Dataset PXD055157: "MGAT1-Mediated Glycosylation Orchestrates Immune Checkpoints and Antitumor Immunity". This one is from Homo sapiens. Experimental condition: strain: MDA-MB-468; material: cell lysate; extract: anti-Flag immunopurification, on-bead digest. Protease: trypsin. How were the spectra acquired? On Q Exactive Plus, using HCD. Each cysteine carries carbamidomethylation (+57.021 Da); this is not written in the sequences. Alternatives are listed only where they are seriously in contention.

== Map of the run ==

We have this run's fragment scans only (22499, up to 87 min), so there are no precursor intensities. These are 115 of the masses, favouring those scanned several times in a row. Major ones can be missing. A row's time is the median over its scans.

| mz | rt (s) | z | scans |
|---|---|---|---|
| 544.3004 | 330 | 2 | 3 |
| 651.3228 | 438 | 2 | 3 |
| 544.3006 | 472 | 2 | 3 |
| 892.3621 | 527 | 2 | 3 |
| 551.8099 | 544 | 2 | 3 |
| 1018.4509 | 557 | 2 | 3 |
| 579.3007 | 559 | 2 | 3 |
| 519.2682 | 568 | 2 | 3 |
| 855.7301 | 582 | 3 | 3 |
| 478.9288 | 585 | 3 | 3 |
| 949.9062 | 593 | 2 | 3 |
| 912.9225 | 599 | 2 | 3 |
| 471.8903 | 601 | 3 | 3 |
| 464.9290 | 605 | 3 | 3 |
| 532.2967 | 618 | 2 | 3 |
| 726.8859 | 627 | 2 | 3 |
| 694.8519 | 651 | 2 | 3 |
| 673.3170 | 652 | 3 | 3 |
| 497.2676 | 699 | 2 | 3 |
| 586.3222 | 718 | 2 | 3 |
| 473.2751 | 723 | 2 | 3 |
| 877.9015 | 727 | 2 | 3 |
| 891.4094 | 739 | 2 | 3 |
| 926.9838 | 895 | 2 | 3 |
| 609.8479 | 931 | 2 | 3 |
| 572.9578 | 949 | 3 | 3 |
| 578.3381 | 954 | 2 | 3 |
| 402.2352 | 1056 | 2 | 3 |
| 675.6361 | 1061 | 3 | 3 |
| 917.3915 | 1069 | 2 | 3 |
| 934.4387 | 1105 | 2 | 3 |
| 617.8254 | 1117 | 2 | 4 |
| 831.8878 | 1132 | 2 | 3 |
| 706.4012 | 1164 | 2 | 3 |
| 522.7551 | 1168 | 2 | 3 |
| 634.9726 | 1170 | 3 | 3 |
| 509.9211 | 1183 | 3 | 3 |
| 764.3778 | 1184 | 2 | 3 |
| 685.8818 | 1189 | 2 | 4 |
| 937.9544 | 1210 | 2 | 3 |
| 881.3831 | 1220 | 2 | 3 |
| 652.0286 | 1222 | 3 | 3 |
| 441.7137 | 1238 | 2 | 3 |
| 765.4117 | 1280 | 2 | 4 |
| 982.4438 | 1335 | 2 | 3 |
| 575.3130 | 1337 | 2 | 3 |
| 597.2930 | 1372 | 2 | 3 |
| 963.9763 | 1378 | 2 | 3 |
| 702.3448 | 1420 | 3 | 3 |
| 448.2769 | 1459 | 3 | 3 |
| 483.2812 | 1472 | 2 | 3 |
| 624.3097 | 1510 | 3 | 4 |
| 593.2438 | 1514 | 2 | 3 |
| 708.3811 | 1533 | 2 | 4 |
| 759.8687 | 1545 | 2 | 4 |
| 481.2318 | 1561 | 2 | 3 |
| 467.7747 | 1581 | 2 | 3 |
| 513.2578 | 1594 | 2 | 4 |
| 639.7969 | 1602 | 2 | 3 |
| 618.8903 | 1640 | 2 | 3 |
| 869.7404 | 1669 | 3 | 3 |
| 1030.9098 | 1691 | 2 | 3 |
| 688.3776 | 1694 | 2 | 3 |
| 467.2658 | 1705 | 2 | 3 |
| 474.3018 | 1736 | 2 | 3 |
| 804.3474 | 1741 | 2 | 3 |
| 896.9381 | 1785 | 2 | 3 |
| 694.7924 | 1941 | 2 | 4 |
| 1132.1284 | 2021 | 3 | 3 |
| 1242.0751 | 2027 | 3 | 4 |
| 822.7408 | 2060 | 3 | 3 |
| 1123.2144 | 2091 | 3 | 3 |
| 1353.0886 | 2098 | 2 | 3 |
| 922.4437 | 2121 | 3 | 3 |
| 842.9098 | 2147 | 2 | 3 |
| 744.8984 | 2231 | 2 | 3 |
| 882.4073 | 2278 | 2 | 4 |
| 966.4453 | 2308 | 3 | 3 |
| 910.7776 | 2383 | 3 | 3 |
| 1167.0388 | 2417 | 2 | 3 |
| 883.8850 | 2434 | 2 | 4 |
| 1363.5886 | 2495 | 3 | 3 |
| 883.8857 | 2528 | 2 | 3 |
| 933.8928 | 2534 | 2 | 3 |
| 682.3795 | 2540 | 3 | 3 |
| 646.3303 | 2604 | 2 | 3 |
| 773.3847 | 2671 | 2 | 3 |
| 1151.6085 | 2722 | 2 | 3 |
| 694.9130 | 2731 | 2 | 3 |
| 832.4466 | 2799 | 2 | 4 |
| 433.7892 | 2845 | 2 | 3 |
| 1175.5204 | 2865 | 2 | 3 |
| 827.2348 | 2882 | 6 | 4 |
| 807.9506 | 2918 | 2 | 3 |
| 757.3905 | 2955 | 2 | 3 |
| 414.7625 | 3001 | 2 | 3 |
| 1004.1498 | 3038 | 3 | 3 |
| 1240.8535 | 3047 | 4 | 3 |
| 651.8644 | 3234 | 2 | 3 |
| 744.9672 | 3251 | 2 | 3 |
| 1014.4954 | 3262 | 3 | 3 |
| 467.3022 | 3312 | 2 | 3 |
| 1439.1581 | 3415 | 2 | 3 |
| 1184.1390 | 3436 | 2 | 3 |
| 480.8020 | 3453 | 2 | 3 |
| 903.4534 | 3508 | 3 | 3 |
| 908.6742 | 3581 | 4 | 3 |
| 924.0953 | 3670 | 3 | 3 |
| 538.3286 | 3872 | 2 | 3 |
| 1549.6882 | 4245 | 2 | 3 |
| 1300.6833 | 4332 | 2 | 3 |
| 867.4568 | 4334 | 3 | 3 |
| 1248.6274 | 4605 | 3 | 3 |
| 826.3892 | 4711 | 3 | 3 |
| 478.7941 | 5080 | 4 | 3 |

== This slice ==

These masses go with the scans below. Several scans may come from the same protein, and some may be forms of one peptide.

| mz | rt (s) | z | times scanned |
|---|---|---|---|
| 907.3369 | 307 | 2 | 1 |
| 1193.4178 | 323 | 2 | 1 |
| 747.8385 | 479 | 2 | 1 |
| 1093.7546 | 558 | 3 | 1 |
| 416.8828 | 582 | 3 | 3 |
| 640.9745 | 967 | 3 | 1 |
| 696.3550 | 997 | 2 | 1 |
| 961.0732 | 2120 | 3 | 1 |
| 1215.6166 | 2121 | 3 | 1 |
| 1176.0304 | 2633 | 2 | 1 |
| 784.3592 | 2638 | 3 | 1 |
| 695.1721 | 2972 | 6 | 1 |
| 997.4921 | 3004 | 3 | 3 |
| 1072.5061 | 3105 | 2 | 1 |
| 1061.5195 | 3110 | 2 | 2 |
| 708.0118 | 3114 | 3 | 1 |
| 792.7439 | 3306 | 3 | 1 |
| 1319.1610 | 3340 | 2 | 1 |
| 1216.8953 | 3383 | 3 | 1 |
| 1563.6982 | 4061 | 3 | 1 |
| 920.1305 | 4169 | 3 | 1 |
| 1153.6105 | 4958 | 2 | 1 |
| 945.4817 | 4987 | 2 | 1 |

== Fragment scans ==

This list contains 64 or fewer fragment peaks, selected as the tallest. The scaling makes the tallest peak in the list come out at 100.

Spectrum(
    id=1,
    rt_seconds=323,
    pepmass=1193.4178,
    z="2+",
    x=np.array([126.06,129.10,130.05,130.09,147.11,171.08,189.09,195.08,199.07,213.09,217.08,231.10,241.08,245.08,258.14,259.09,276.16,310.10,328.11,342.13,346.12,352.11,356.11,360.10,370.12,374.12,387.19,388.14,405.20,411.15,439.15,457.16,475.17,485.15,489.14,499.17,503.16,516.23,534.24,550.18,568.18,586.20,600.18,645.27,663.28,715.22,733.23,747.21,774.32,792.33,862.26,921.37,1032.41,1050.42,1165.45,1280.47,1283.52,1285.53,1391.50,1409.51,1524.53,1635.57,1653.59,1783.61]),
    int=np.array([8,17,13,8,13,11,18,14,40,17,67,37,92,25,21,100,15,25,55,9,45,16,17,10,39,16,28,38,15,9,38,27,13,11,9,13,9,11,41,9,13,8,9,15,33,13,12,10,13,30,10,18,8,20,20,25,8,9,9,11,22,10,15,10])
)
Top candidate: EESEEEEDEDDEEEEEEEK, very high
Marked peaks: {"147.11": "y1", "276.16": "y2", "405.20": "y3", "534.24": "y4", "663.28": "y5", "792.33": "y6", "921.37": "y7", "1050.42": "y8", "1165.45": "y9", "1280.47": "y10", "1409.51": "y11", "1524.53": "y12", "1653.59": "y13", "259.09": "b2", "346.12": "b3", "475.17": "b4", "129.10": "y1-18", "130.09": "y1-17", "258.14": "y2-18", "387.19": "y3-18", "516.23": "y4-18", "645.27": "y5-18", "774.32": "y6-18", "1032.41": "y8-18", "1391.50": "y11-18", "1635.57": "y13-18", "241.08": "b2-18", "328.11": "b3-18", "457.16": "b4-18", "586.20": "b5-18", "231.10": "a2", "189.09": "internal ES-28", "199.07": "internal ES-18", "217.08": "internal ES", "245.08": "internal ED", "356.11": "internal EED-18", "360.10": "internal DED", "370.12": "internal EEE-18", "374.12": "internal EED", "388.14": "internal EEE", "489.14": "internal EDED", "503.16": "internal EEED"}

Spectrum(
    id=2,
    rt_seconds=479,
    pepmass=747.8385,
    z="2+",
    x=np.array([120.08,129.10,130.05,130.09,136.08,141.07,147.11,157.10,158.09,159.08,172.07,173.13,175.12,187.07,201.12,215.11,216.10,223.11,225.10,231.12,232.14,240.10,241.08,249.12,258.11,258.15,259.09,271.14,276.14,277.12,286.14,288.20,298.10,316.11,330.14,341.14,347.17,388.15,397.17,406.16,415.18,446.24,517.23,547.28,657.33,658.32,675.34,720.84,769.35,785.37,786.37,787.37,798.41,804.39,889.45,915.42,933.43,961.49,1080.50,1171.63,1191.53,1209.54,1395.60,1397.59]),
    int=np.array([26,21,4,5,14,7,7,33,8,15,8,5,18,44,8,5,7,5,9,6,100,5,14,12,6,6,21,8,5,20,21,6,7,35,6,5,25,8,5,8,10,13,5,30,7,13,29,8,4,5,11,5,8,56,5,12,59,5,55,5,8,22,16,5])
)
Top candidate: VGEEFEEQTVDGR, very high
Marked peaks: {"175.12": "y1", "232.14": "y2", "347.17": "y3", "446.24": "y4", "547.28": "y5", "675.34": "y6", "804.39": "y7", "933.43": "y8", "1080.50": "y9", "1209.54": "y10", "1395.60": "y12", "157.10": "b2", "286.14": "b3", "415.18": "b4", "158.09": "y1-17", "215.11": "y2-17", "330.14": "y3-17", "657.33": "y6-18", "658.32": "y6-17", "786.37": "y7-18", "787.37": "y7-17", "915.42": "y8-18", "1191.53": "y10-18", "397.17": "b4-18", "129.10": "a2", "258.15": "a3", "159.08": "internal GE-28", "173.13": "internal TV-28", "187.07": "internal GE", "201.12": "internal TV", "240.10": "internal EQ-18", "241.08": "internal EE-18", "249.12": "internal EF-28", "258.11": "internal EQ", "259.09": "internal EE", "277.12": "internal EF", "298.10": "internal GEE-18", "316.11": "internal GEE", "406.16": "internal EEF", "120.08": "immonium F"}

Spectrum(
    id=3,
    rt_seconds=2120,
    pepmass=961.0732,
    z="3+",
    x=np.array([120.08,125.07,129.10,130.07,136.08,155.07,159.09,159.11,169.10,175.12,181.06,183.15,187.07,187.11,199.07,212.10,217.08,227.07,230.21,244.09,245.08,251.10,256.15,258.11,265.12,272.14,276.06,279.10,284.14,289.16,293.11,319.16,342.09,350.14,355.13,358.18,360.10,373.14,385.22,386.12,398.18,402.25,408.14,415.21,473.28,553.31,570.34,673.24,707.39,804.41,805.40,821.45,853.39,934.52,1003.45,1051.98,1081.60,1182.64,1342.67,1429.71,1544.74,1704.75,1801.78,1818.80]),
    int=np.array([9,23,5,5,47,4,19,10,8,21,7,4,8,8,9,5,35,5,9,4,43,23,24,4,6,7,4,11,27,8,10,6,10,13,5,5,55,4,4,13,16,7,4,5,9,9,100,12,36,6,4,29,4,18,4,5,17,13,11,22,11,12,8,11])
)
Top candidate: DEDYEGAPWNCDSCTFLNHPALNR, very high
Marked peaks: {"175.12": "y1", "289.16": "y2", "402.25": "y3", "473.28": "y4", "570.34": "y5", "707.39": "y6", "821.45": "y7", "934.52": "y8", "1081.60": "y9", "1182.64": "y10", "1342.67": "y11", "1429.71": "y12", "1544.74": "y13", "1704.75": "y14", "1818.80": "y15", "245.08": "b2", "360.10": "b3", "272.14": "y2-17", "385.22": "y3-17", "553.31": "y5-17", "804.41": "y7-17", "1801.78": "y15-17", "227.07": "b2-18", "342.09": "b3-18", "217.08": "a2", "169.10": "internal AP", "187.07": "internal EG", "251.10": "internal DY-28", "256.15": "internal PW-28", "258.11": "internal EGA", "265.12": "internal YE-28", "276.06": "internal CD", "279.10": "internal DY", "284.14": "internal PW", "293.11": "internal YE", "350.14": "internal YEG", "398.18": "internal PWN", "408.14": "internal EDY", "673.24": "internal PWNCD", "120.08": "immonium F", "136.08": "immonium Y", "159.09": "immonium W"}

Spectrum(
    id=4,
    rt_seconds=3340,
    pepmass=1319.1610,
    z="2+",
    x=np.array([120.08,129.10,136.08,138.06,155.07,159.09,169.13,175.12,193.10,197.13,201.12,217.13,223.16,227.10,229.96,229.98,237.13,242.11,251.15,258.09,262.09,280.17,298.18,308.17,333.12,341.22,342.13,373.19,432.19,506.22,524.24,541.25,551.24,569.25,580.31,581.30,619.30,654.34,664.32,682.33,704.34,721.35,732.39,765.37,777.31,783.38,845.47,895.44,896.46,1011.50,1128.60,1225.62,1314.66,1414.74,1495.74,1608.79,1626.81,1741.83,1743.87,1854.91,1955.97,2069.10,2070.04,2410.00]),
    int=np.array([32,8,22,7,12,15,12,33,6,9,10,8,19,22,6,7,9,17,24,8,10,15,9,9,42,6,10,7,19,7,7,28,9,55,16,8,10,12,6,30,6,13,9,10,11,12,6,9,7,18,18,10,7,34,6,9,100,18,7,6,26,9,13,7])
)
Top candidate: TCAVHITLDPDTANPWLILSEDR, very high
Marked peaks: {"175.12": "y1", "506.22": "y4", "619.30": "y5", "732.39": "y6", "845.47": "y7", "1128.60": "y9", "1414.74": "y12", "1626.81": "y14", "1741.83": "y15", "1854.91": "y16", "1955.97": "y17", "262.09": "b2", "333.12": "b3", "432.19": "b4", "569.25": "b5", "682.33": "b6", "783.38": "b7", "896.46": "b8", "1011.50": "b9", "1225.62": "y10-17", "1608.79": "y14-18", "551.24": "b5-18", "664.32": "b6-18", "541.25": "a5", "654.34": "a6", "201.12": "internal LS", "223.16": "internal HI-28", "237.13": "internal VH", "251.15": "internal HI", "308.17": "internal AVH", "159.09": "immonium W"}

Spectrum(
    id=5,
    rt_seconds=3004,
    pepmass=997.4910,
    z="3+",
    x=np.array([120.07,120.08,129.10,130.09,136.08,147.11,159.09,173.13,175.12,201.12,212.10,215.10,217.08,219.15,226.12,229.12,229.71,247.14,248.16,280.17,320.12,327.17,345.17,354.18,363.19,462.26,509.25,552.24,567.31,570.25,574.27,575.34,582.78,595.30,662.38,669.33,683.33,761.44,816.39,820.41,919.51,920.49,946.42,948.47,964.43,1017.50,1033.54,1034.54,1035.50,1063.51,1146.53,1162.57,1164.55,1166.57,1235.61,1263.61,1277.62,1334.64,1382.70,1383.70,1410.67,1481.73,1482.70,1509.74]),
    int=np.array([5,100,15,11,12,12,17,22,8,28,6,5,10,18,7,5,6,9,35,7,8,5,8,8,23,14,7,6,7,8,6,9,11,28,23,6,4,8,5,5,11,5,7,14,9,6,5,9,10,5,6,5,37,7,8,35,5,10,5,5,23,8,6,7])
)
Top candidate: unidentified

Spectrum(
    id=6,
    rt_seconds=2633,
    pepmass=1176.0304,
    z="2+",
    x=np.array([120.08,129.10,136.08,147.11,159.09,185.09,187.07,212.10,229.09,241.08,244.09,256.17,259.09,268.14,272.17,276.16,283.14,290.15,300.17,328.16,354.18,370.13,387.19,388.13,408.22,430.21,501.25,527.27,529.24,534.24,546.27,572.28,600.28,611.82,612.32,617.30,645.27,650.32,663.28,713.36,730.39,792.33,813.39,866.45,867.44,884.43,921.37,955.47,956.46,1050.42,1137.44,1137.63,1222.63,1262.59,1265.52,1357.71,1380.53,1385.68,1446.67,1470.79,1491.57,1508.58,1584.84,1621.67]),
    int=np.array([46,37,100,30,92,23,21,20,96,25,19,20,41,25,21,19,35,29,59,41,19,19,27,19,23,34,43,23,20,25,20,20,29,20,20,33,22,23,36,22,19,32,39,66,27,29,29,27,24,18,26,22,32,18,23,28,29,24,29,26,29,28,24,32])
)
Top candidate: GGNVFAALIQDQSEEEEEEEK, very high
Marked peaks: {"147.11": "y1", "276.16": "y2", "534.24": "y4", "663.28": "y5", "792.33": "y6", "921.37": "y7", "1050.42": "y8", "1137.44": "y9", "1265.52": "y10", "1380.53": "y11", "1508.58": "y12", "1621.67": "y13", "229.09": "b3", "328.16": "b4", "546.27": "b6", "617.30": "b7", "730.39": "b8", "129.10": "y1-18", "387.19": "y3-18", "645.27": "y5-18", "1491.57": "y12-17", "529.24": "b6-17", "600.28": "b7-17", "713.36": "b8-17", "300.17": "a4", "256.17": "internal AAL", "290.15": "internal FAA", "370.13": "internal EEE-18", "388.13": "internal EEE", "120.08": "immonium F"}

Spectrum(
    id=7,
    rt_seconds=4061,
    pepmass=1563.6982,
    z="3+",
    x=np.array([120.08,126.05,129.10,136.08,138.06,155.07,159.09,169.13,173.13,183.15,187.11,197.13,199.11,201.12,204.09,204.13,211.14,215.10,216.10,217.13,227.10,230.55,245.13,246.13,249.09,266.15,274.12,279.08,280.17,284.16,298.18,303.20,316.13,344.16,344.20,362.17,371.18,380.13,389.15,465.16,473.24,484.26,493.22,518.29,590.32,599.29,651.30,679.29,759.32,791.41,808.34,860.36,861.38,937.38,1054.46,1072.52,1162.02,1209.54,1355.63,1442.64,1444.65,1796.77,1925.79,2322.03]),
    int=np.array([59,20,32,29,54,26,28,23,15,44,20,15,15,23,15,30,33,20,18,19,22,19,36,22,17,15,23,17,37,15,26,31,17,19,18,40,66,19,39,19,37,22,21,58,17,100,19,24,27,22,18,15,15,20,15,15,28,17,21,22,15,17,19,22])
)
Top candidate: LTM[+15.9949]MWEEVTCPICLDPFVEPVSIECGHSFCQECISQVGK, high
Marked peaks: {"204.13": "y2", "303.20": "y3", "518.29": "y5", "791.41": "y7", "1355.63": "y11", "1442.64": "y12", "1796.77": "y15", "1925.79": "y16", "2322.03": "y20", "362.17": "b3", "493.22": "b4", "679.29": "b5", "808.34": "b6", "937.38": "b7", "129.10": "y1-18", "187.11": "y2-17", "1054.46": "y18-18^2", "197.13": "b2-18", "298.18": "b3-64", "344.16": "b3-18", "651.30": "a5", "266.15": "internal PVS-18", "284.16": "internal PVS", "344.20": "internal PFV", "371.18": "internal CPI", "380.13": "internal TM[+15.9949]M", "389.15": "internal CLD", "465.16": "internal M[+15.9949]MW", "473.24": "internal LDPF", "484.26": "internal PICL", "599.29": "internal PICLD", "120.08": "immonium F", "159.09": "immonium W"}

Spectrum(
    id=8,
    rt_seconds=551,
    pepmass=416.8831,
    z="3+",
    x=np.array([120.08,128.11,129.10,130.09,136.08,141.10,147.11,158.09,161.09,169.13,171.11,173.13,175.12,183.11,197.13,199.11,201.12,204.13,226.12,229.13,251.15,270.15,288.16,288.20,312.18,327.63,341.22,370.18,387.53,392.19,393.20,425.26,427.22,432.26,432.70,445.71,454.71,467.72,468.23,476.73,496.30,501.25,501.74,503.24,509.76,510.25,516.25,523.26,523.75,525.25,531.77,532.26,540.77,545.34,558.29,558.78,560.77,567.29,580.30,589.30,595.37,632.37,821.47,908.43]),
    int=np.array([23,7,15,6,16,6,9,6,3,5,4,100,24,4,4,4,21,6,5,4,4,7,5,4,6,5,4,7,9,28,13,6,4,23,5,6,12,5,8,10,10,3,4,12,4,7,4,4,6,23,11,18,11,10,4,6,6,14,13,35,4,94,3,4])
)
Top candidate: unknown

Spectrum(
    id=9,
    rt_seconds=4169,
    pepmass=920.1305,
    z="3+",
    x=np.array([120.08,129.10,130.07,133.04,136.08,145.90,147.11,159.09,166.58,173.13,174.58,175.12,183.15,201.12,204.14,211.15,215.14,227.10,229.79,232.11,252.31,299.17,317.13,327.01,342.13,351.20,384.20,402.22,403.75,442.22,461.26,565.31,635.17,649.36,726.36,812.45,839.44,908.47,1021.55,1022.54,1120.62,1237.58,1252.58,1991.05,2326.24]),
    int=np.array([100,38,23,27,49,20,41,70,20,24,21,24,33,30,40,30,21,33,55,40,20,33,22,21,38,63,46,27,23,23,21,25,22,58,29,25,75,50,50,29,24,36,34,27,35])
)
Top candidate: FVHLDNLPEDGLQCVLCVGLQFGK, high
Marked peaks: {"147.11": "y1", "204.14": "y2", "351.20": "y3", "649.36": "y6", "908.47": "y8", "1021.55": "y9", "1120.62": "y10", "384.20": "b3", "726.36": "b6", "839.44": "b7", "1237.58": "b11", "129.10": "y1-18", "299.17": "internal GLQ", "317.13": "internal CVG", "342.13": "internal PED", "120.08": "immonium F", "133.04": "immonium C(cam)"}

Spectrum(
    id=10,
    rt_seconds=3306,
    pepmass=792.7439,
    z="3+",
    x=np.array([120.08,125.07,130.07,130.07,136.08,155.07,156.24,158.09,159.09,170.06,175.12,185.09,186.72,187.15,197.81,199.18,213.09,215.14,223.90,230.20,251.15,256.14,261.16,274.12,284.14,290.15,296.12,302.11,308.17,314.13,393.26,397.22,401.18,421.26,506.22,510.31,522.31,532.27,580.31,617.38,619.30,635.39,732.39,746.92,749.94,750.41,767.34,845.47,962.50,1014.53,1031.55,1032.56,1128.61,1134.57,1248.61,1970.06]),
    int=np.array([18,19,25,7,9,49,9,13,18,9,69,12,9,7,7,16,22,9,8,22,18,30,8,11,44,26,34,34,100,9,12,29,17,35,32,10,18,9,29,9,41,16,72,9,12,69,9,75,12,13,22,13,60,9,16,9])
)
Relative to scan 4, this peptide measures about 261.10 Da lighter. Recurring here: scan 4's y1, y4, y5, y6, y7 and y9. Shifted by that mass: that scan's b9 to 750.41 (b7 here).
Top candidate: AVHITLDPDTANPWLILSEDR, very high
Marked peaks: {"175.12": "y1", "290.15": "y2", "506.22": "y4", "619.30": "y5", "732.39": "y6", "845.47": "y7", "1031.55": "y8", "1128.61": "y9", "308.17": "b3", "421.26": "b4", "522.31": "b5", "635.39": "b6", "750.41": "b7", "962.50": "b9", "532.27": "b10^2", "1134.57": "b11", "158.09": "y1-17", "401.18": "y3-18", "1014.53": "y8-17", "617.38": "b6-18", "393.26": "a4", "185.09": "internal DP-28", "187.15": "internal IT-28", "213.09": "internal DP", "215.14": "internal IT", "251.15": "internal HI", "256.14": "internal PW-28", "284.14": "internal PW", "296.12": "internal PDT-18", "314.13": "internal PDT", "397.22": "internal PWL", "510.31": "internal PWLI", "159.09": "immonium W"}

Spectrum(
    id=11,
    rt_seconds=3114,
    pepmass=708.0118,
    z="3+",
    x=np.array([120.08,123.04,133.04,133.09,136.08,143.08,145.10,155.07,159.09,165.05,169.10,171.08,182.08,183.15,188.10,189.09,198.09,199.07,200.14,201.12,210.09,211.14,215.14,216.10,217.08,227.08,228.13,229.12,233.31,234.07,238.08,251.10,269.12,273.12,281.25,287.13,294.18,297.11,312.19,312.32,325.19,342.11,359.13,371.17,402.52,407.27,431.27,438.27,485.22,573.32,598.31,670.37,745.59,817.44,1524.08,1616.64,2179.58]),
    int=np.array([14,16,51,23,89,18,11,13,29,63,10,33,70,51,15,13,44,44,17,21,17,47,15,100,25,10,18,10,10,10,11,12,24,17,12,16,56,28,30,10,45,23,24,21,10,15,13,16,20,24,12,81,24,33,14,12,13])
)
Top candidate: NTAPLTLCPLNIGSQGSTDY, low
Marked peaks: {"182.08": "y1", "297.11": "y2", "216.10": "b2", "287.13": "b3", "198.09": "b2-18", "199.07": "b2-17", "269.12": "b3-18", "188.10": "a2", "273.12": "internal GSQ", "294.18": "internal PLT-18", "312.19": "internal PLT", "325.19": "internal PLN", "371.17": "internal LCP", "438.27": "internal PLNI", "485.22": "internal CPLN", "133.04": "immonium C(cam)", "136.08": "immonium Y"}

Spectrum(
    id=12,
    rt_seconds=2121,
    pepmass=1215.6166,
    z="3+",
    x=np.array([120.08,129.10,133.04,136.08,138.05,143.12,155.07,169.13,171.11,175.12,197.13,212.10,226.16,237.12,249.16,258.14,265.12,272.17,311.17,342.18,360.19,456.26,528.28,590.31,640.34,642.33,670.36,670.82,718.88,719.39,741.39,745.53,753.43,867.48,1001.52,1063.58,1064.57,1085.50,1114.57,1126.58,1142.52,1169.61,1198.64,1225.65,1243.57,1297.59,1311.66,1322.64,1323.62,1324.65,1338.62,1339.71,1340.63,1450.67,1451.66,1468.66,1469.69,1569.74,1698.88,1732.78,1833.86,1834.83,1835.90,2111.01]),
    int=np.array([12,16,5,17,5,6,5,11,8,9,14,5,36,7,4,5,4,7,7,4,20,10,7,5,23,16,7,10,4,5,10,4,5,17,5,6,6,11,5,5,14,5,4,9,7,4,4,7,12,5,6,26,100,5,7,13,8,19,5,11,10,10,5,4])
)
Top candidate: GISSQPKPPFSVNPVYITYTQPTGPSCTPSPSPR, very high
Marked peaks: {"175.12": "y1", "272.17": "y2", "456.26": "y4", "640.34": "y6", "741.39": "y7", "1085.50": "y10", "1142.52": "y11", "1243.57": "y12", "1340.63": "y13", "670.82": "y13^2", "1468.66": "y14", "1569.74": "y15", "1732.78": "y16", "1833.86": "y17", "171.11": "b2", "258.14": "b3", "1126.58": "b11", "1225.65": "b12", "1339.71": "b13", "670.36": "b13^2", "718.88": "b14^2", "1698.88": "b16", "342.18": "y3-17", "1323.62": "y13-17", "1450.67": "y14-18", "1451.66": "y14-17", "143.12": "a2", "169.13": "internal PV-28", "197.13": "internal PV", "212.10": "internal NP", "226.16": "internal PK", "237.12": "internal TY-28", "265.12": "internal TY", "311.17": "internal VNP", "360.19": "internal PVY", "528.28": "internal PPFSV", "642.33": "internal PPFSVN", "120.08": "immonium F", "133.04": "immonium C(cam)", "136.08": "immonium Y", "719.39": "b14^2 iso1"}

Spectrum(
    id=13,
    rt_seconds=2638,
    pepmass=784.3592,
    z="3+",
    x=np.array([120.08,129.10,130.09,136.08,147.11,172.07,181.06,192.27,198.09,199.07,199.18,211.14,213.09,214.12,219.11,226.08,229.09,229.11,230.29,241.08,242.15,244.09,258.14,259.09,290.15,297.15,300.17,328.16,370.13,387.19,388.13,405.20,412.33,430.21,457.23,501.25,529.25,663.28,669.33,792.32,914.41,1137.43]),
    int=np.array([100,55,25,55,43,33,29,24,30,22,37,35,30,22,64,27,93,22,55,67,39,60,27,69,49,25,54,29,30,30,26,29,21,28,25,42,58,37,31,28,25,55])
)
Same neutral mass as scan 6, at another charge and at about the same time. Recurring here: that scan's b3, b4, y1, y5, y6 and y9.
Top candidate: GGNVFAALIQDQSEEEEEEEK, high
Marked peaks: {"147.11": "y1", "405.20": "y3", "663.28": "y5", "792.32": "y6", "1137.43": "y9", "229.09": "b3", "328.16": "b4", "129.10": "y1-18", "130.09": "y1-17", "258.14": "y2-18", "387.19": "y3-18", "457.23": "b5-18", "529.25": "b6-17", "300.17": "a4", "290.15": "internal FAA", "388.13": "internal EEE", "120.08": "immonium F"}

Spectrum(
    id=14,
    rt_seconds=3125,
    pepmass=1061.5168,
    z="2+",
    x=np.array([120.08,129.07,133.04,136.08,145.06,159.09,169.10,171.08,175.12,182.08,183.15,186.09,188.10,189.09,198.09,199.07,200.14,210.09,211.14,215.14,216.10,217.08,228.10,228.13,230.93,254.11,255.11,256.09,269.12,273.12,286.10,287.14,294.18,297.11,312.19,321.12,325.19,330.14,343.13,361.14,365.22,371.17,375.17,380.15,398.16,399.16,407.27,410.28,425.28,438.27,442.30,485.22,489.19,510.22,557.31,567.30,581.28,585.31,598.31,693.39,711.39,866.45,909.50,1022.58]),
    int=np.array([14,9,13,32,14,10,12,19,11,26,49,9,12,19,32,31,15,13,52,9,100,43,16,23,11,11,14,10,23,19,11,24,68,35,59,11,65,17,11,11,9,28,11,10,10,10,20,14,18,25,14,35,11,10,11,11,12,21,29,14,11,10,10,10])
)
Top candidate: NTAPLTLCPLNIGSQGSTDY, high
Marked peaks: {"182.08": "y1", "297.11": "y2", "398.16": "y3", "216.10": "b2", "287.14": "b3", "380.15": "y3-18", "198.09": "b2-18", "199.07": "b2-17", "269.12": "b3-18", "693.39": "b7-18", "188.10": "a2", "255.11": "internal GSQ-18", "273.12": "internal GSQ", "294.18": "internal PLT-18", "312.19": "internal PLT", "325.19": "internal PLN", "330.14": "internal GSQG", "361.14": "internal GSTD", "371.17": "internal LCP", "375.17": "internal TLC", "425.28": "internal PLTL", "438.27": "internal PLNI", "485.22": "internal CPLN", "133.04": "immonium C(cam)", "136.08": "immonium Y"}

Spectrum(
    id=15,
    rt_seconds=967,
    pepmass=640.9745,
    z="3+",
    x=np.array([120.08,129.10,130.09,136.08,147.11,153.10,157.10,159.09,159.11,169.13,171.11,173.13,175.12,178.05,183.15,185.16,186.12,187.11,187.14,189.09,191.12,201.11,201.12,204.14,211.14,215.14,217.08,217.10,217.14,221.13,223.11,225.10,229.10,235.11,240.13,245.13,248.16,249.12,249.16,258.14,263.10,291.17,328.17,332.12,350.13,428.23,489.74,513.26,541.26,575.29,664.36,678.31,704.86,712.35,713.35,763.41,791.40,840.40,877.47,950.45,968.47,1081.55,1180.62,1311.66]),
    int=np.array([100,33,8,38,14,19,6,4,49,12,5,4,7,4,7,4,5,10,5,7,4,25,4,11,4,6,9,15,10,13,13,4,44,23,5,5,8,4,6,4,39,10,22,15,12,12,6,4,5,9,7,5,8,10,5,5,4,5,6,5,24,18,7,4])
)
Top candidate: FDSYPMVLGAQHFHSGK, very high
Marked peaks: {"147.11": "y1", "204.14": "y2", "291.17": "y3", "428.23": "y4", "575.29": "y5", "712.35": "y6", "968.47": "y9", "1081.55": "y10", "1180.62": "y11", "1311.66": "y12", "704.86": "y13^2", "263.10": "b2", "350.13": "b3", "129.10": "y1-18", "130.09": "y1-17", "186.12": "y2-18", "187.11": "y2-17", "950.45": "y9-18", "332.12": "b3-18", "235.11": "a2", "171.11": "internal LG", "201.11": "internal PM-28", "225.10": "internal HS", "229.10": "internal PM", "328.17": "internal PMV", "120.08": "immonium F", "136.08": "immonium Y"}

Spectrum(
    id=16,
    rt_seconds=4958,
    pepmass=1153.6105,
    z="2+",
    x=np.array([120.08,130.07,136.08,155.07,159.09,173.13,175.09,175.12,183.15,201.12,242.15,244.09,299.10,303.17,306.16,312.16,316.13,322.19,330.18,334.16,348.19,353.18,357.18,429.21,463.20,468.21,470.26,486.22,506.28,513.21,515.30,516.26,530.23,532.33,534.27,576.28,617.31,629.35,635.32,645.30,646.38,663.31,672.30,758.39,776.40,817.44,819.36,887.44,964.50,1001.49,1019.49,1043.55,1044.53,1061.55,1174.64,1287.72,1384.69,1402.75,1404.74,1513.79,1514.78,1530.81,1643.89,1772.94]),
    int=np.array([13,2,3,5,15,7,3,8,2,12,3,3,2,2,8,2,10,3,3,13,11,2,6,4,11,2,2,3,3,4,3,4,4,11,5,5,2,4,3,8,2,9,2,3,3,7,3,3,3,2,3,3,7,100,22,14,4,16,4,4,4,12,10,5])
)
Top candidate: SIFWELQDIIPFGNNPIFR, very high
Marked peaks: {"175.12": "y1", "322.19": "y2", "532.33": "y4", "817.44": "y7", "964.50": "y8", "1061.55": "y9", "1174.64": "y10", "1287.72": "y11", "1402.75": "y12", "1530.81": "y13", "1643.89": "y14", "1772.94": "y15", "201.12": "b2", "348.19": "b3", "534.27": "b4", "663.31": "b5", "776.40": "b6", "1019.49": "b8", "515.30": "y4-17", "629.35": "y5-17", "1044.53": "y9-17", "1513.79": "y13-17", "330.18": "b3-18", "516.26": "b4-18", "645.30": "b5-18", "758.39": "b6-18", "173.13": "a2", "506.28": "a4", "635.32": "a5", "242.15": "internal LQ", "244.09": "internal QD", "306.16": "internal FW-28", "316.13": "internal WE", "334.16": "internal FW", "357.18": "internal LQD", "463.20": "internal FWE", "470.26": "internal LQDI", "486.22": "internal ELQD", "530.23": "internal PFGNN", "576.28": "internal IFWE", "120.08": "immonium F", "159.09": "immonium W", "1514.78": "y13-17 iso1"}

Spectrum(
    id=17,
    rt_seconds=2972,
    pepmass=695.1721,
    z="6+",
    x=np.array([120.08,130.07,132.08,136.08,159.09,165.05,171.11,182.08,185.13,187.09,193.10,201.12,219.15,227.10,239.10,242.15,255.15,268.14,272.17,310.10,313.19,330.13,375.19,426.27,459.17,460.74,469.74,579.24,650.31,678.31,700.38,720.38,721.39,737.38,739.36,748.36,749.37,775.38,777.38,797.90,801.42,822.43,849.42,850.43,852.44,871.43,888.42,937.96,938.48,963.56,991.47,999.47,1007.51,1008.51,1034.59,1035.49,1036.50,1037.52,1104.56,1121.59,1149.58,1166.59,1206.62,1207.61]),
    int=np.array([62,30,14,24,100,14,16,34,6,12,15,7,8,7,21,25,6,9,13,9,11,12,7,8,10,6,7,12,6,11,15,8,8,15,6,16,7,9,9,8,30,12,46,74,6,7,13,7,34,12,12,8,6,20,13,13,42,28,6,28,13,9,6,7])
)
Top candidate: no confident match

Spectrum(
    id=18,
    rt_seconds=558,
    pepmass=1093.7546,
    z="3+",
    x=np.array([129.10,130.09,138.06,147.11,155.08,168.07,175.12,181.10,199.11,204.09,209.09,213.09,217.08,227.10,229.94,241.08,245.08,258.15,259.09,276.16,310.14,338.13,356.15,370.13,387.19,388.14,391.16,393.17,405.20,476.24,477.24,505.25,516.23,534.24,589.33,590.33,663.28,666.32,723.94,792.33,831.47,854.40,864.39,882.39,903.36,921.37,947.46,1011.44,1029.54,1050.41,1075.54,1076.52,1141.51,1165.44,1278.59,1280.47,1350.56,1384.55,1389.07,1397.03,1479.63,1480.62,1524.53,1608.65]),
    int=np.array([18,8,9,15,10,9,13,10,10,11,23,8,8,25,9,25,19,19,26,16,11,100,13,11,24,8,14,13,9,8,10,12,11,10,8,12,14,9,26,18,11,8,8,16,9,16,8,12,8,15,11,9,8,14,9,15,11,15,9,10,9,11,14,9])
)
Relative to scan 1, the neutral mass is about 893.42 Da heavier. The peaks in common include scan 1's y4, y5, y6, y7, y8, y9, y10 and y12.
Top candidate: EPEMPGPREESEEEEDEDDEEEEEEEK, very high
Marked peaks: {"147.11": "y1", "276.16": "y2", "405.20": "y3", "534.24": "y4", "663.28": "y5", "792.33": "y6", "921.37": "y7", "1050.41": "y8", "1165.44": "y9", "1280.47": "y10", "1524.53": "y12", "1397.03": "y23^2", "227.10": "b2", "356.15": "b3", "129.10": "y1-18", "130.09": "y1-17", "258.15": "y2-18", "387.19": "y3-18", "516.23": "y4-18", "903.36": "y7-18", "209.09": "b2-18", "338.13": "b3-18", "1350.56": "b12-18", "1608.65": "b14-18", "199.11": "a2", "155.08": "internal PG", "217.08": "internal ES", "241.08": "internal EE-18", "245.08": "internal ED", "259.09": "internal EE", "370.13": "internal EEE-18", "388.14": "internal EEE", "666.32": "internal PGPREE"}

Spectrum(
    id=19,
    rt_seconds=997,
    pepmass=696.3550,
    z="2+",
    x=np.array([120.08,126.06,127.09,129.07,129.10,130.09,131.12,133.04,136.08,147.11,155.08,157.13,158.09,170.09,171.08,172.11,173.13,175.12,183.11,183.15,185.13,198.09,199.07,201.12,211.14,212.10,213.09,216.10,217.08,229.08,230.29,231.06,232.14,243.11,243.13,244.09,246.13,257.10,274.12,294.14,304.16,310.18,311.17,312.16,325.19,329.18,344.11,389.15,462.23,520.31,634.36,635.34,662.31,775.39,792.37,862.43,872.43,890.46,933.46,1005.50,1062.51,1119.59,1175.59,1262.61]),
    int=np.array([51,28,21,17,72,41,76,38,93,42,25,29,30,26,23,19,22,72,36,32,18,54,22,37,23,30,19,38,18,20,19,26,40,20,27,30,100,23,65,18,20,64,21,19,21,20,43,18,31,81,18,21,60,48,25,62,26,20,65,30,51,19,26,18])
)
Top candidate: QSLEASLAETEGR with an M+1 precursor, high
Marked peaks: {"175.12": "y1", "232.14": "y2", "462.23": "y4", "662.31": "y6", "775.39": "y7", "862.43": "y8", "933.46": "y9", "1062.51": "y10", "1175.59": "y11", "1262.61": "y12", "216.10": "b2", "329.18": "b3", "158.09": "y1-17", "198.09": "b2-18", "199.07": "b2-17", "311.17": "b3-18", "312.16": "b3-17"}

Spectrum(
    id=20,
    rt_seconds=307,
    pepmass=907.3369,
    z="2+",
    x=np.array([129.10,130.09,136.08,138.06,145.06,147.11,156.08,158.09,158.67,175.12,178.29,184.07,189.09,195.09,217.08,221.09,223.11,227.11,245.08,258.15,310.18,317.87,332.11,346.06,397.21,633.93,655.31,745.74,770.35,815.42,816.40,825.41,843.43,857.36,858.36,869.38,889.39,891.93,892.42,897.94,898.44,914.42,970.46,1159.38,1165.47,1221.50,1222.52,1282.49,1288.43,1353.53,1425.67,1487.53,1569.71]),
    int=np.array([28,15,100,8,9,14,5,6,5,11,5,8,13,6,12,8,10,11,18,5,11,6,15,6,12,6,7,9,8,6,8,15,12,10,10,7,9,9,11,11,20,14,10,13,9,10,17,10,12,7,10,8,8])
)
Top candidate: SEDEAGCSSVDEESYK with a sodium ion in place of a proton (+21.982 Da) (unlocalised), high
Marked peaks: {"147.11": "y1", "310.18": "y2", "397.21": "y3", "1282.49": "y11", "1353.53": "y12", "217.08": "b2", "332.11": "b3", "1159.38": "b11", "1288.43": "b12", "129.10": "y1-18", "130.09": "y1-17", "189.09": "a2", "136.08": "immonium Y"}

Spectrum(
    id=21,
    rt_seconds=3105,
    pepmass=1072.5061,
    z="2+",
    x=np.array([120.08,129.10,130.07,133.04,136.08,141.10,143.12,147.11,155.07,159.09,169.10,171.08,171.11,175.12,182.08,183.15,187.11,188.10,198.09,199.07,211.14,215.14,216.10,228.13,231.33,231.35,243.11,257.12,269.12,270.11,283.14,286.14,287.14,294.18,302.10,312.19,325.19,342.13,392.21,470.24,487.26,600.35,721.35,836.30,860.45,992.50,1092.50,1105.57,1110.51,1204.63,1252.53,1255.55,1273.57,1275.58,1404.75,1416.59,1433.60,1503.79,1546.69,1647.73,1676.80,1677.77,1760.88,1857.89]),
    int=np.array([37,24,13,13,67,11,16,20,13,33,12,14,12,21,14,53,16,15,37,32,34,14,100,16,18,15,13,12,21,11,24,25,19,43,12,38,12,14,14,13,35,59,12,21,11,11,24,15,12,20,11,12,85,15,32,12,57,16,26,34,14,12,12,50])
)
Top candidate: NTAPLTLCPLNIGSQGSTDY and a sodium ion in place of a proton (+21.982 Da), position not fixed by the fragments, low
Marked peaks: {"182.08": "y1", "836.30": "y8", "1273.57": "y12", "1433.60": "y13", "1546.69": "y14", "1647.73": "y15", "1857.89": "y17", "216.10": "b2", "287.14": "b3", "1255.55": "y12-18", "198.09": "b2-18", "199.07": "b2-17", "269.12": "b3-18", "270.11": "b3-17", "188.10": "a2", "294.18": "internal PLT-18", "312.19": "internal PLT", "325.19": "internal PLN", "133.04": "immonium C(cam)", "136.08": "immonium Y"}

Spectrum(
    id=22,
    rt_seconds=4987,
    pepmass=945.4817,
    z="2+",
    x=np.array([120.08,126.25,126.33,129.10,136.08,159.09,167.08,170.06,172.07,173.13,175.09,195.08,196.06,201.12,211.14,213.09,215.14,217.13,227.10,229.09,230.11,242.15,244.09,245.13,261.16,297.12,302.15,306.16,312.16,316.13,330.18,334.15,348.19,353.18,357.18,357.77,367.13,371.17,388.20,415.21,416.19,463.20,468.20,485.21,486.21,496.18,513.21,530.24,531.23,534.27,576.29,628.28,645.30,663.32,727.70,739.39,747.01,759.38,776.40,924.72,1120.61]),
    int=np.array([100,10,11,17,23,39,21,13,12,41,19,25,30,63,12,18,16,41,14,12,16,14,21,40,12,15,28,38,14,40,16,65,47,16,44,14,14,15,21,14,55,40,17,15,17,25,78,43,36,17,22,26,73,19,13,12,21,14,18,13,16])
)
Compared with scan 16, the neutral mass is about 416.26 Da lighter. The peaks in common include that scan's b2, b3, b4, b5 and b6. Shifted by that mass: that scan's y9 to 645.30 (y6 here).
Top candidate: SIFWELQDIIPFGNNP, high
Marked peaks: {"230.11": "y2", "645.30": "y6", "201.12": "b2", "348.19": "b3", "534.27": "b4", "663.32": "b5", "776.40": "b6", "213.09": "y2-17", "531.23": "y5-17", "628.28": "y6-17", "330.18": "b3-18", "173.13": "a2", "302.15": "internal PFG", "357.18": "internal LQD", "416.19": "internal PFGN", "463.20": "internal FWE", "530.24": "internal PFGNN", "120.08": "immonium F", "159.09": "immonium W"}

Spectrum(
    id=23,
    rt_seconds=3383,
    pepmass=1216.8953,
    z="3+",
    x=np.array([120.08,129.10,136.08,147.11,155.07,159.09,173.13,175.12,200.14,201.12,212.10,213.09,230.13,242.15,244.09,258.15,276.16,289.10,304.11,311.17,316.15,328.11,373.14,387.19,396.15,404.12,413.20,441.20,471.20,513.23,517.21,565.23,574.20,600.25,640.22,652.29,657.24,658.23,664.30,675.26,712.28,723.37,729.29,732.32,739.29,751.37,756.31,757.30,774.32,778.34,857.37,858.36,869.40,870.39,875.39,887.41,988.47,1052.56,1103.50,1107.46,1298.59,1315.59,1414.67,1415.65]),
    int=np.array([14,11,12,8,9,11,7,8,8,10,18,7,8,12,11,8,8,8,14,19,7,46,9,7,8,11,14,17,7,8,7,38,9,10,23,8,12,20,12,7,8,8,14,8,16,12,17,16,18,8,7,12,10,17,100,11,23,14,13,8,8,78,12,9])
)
Top candidate: QDESNTVICQDSTVTSDLLQVPDDLPNVCEEK, very high
Marked peaks: {"147.11": "y1", "276.16": "y2", "565.23": "y4", "664.30": "y5", "778.34": "y6", "875.39": "y7", "988.47": "y8", "1103.50": "y9", "1315.59": "y11", "1414.67": "y12", "244.09": "b2", "373.14": "b3", "574.20": "b5", "675.26": "b6", "774.32": "b7", "887.41": "b8", "129.10": "y1-18", "258.15": "y2-18", "387.19": "y3-18", "857.37": "y7-18", "858.36": "y7-17", "657.24": "b6-18", "658.23": "b6-17", "756.31": "b7-18", "757.30": "b7-17", "869.40": "b8-18", "870.39": "b8-17", "173.13": "internal TV-28", "201.12": "internal TV", "212.10": "internal PN", "213.09": "internal PD", "242.15": "internal LQ", "289.10": "internal CQ", "304.11": "internal DST", "311.17": "internal PNV", "316.15": "internal SDL", "328.11": "internal PDD", "404.12": "internal CQD", "441.20": "internal PDDL", "471.20": "internal PNVC", "517.21": "internal ICQD", "600.25": "internal PNVCE", "652.29": "internal PDDLPN", "729.29": "internal PNVCEE"}

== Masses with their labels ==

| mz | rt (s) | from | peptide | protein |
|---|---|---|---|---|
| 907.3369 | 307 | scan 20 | SEDEAGCSSVDEESYK plus a sodium ion in place of a proton (+21.982 Da), site not determined | RSRC2 |
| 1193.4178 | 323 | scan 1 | EESEEEEDEDDEEEEEEEK | DEK |
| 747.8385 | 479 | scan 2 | VGEEFEEQTVDGR | CRABP2 |
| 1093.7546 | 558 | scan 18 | EPEMPGPREESEEEEDEDDEEEEEEEK | DEK |
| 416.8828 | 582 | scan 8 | unknown | - |
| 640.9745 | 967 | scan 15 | FDSYPMVLGAQHFHSGK | TRIM21 |
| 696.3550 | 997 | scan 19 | QSLEASLAETEGR with an M+1 precursor | KRT10 (or a close relative), a contaminant |
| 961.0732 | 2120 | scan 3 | DEDYEGAPWNCDSCTFLNHPALNR | TAB3 |
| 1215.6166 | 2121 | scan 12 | GISSQPKPPFSVNPVYITYTQPTGPSCTPSPSPR | TAB3 |
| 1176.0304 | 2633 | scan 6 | GGNVFAALIQDQSEEEEEEEK | ABCF1 |
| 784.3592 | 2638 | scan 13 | GGNVFAALIQDQSEEEEEEEK | ABCF1 |
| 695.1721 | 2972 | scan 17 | unknown | - |
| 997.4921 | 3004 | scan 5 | unknown | - |
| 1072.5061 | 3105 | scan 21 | NTAPLTLCPLNIGSQGSTDY plus a sodium ion in place of a proton (+21.982 Da), site not determined (only a guess) | TRIM21, if the peptide is right |
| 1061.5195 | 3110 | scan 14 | NTAPLTLCPLNIGSQGSTDY | TRIM21 |
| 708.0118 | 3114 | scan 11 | NTAPLTLCPLNIGSQGSTDY (uncertain) | TRIM21, if the peptide is right |
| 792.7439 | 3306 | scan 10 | AVHITLDPDTANPWLILSEDR | TRIM21 |
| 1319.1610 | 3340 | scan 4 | TCAVHITLDPDTANPWLILSEDR | TRIM21 |
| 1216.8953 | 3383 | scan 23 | QDESNTVICQDSTVTSDLLQVPDDLPNVCEEK | RIF1 |
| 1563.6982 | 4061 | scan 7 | LTM[+15.9949]MWEEVTCPICLDPFVEPVSIECGHSFCQECISQVGK | TRIM21 |
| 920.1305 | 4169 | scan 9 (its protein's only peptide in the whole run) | FVHLDNLPEDGLQCVLCVGLQFGK | ZNF638 (rests on one peptide) |
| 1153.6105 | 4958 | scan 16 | SIFWELQDIIPFGNNPIFR | DHCR24 |
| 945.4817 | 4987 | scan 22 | SIFWELQDIIPFGNNP | DHCR24 |

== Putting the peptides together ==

- Scans 1 and 18: 2 peptides of Protein DEK (DEK, P35659). These scans cover residues 22-48 of its 375 residues.
- Scans 3 and 12: 2 peptides of TGF-beta-activated kinase 1 and MAP3K7-binding protein 3 (TAB3, Q8N5C8). These scans cover residues 413-446 and 679-702 of its 712 residues.
- Scans 4, 7, 10, 14 and 15: 5 peptides of E3 ubiquitin-protein ligase TRIM21 (TRIM21, P19474). These scans cover residues 7-45, 284-306, 325-341 and 456-475 of its 475 residues. Scans 11 and 21 may belong here too.
- Scans 16 and 22: 2 peptides of Delta(24)-sterol reductase (DHCR24, Q15392). These scans cover residues 334-352 of its 516 residues.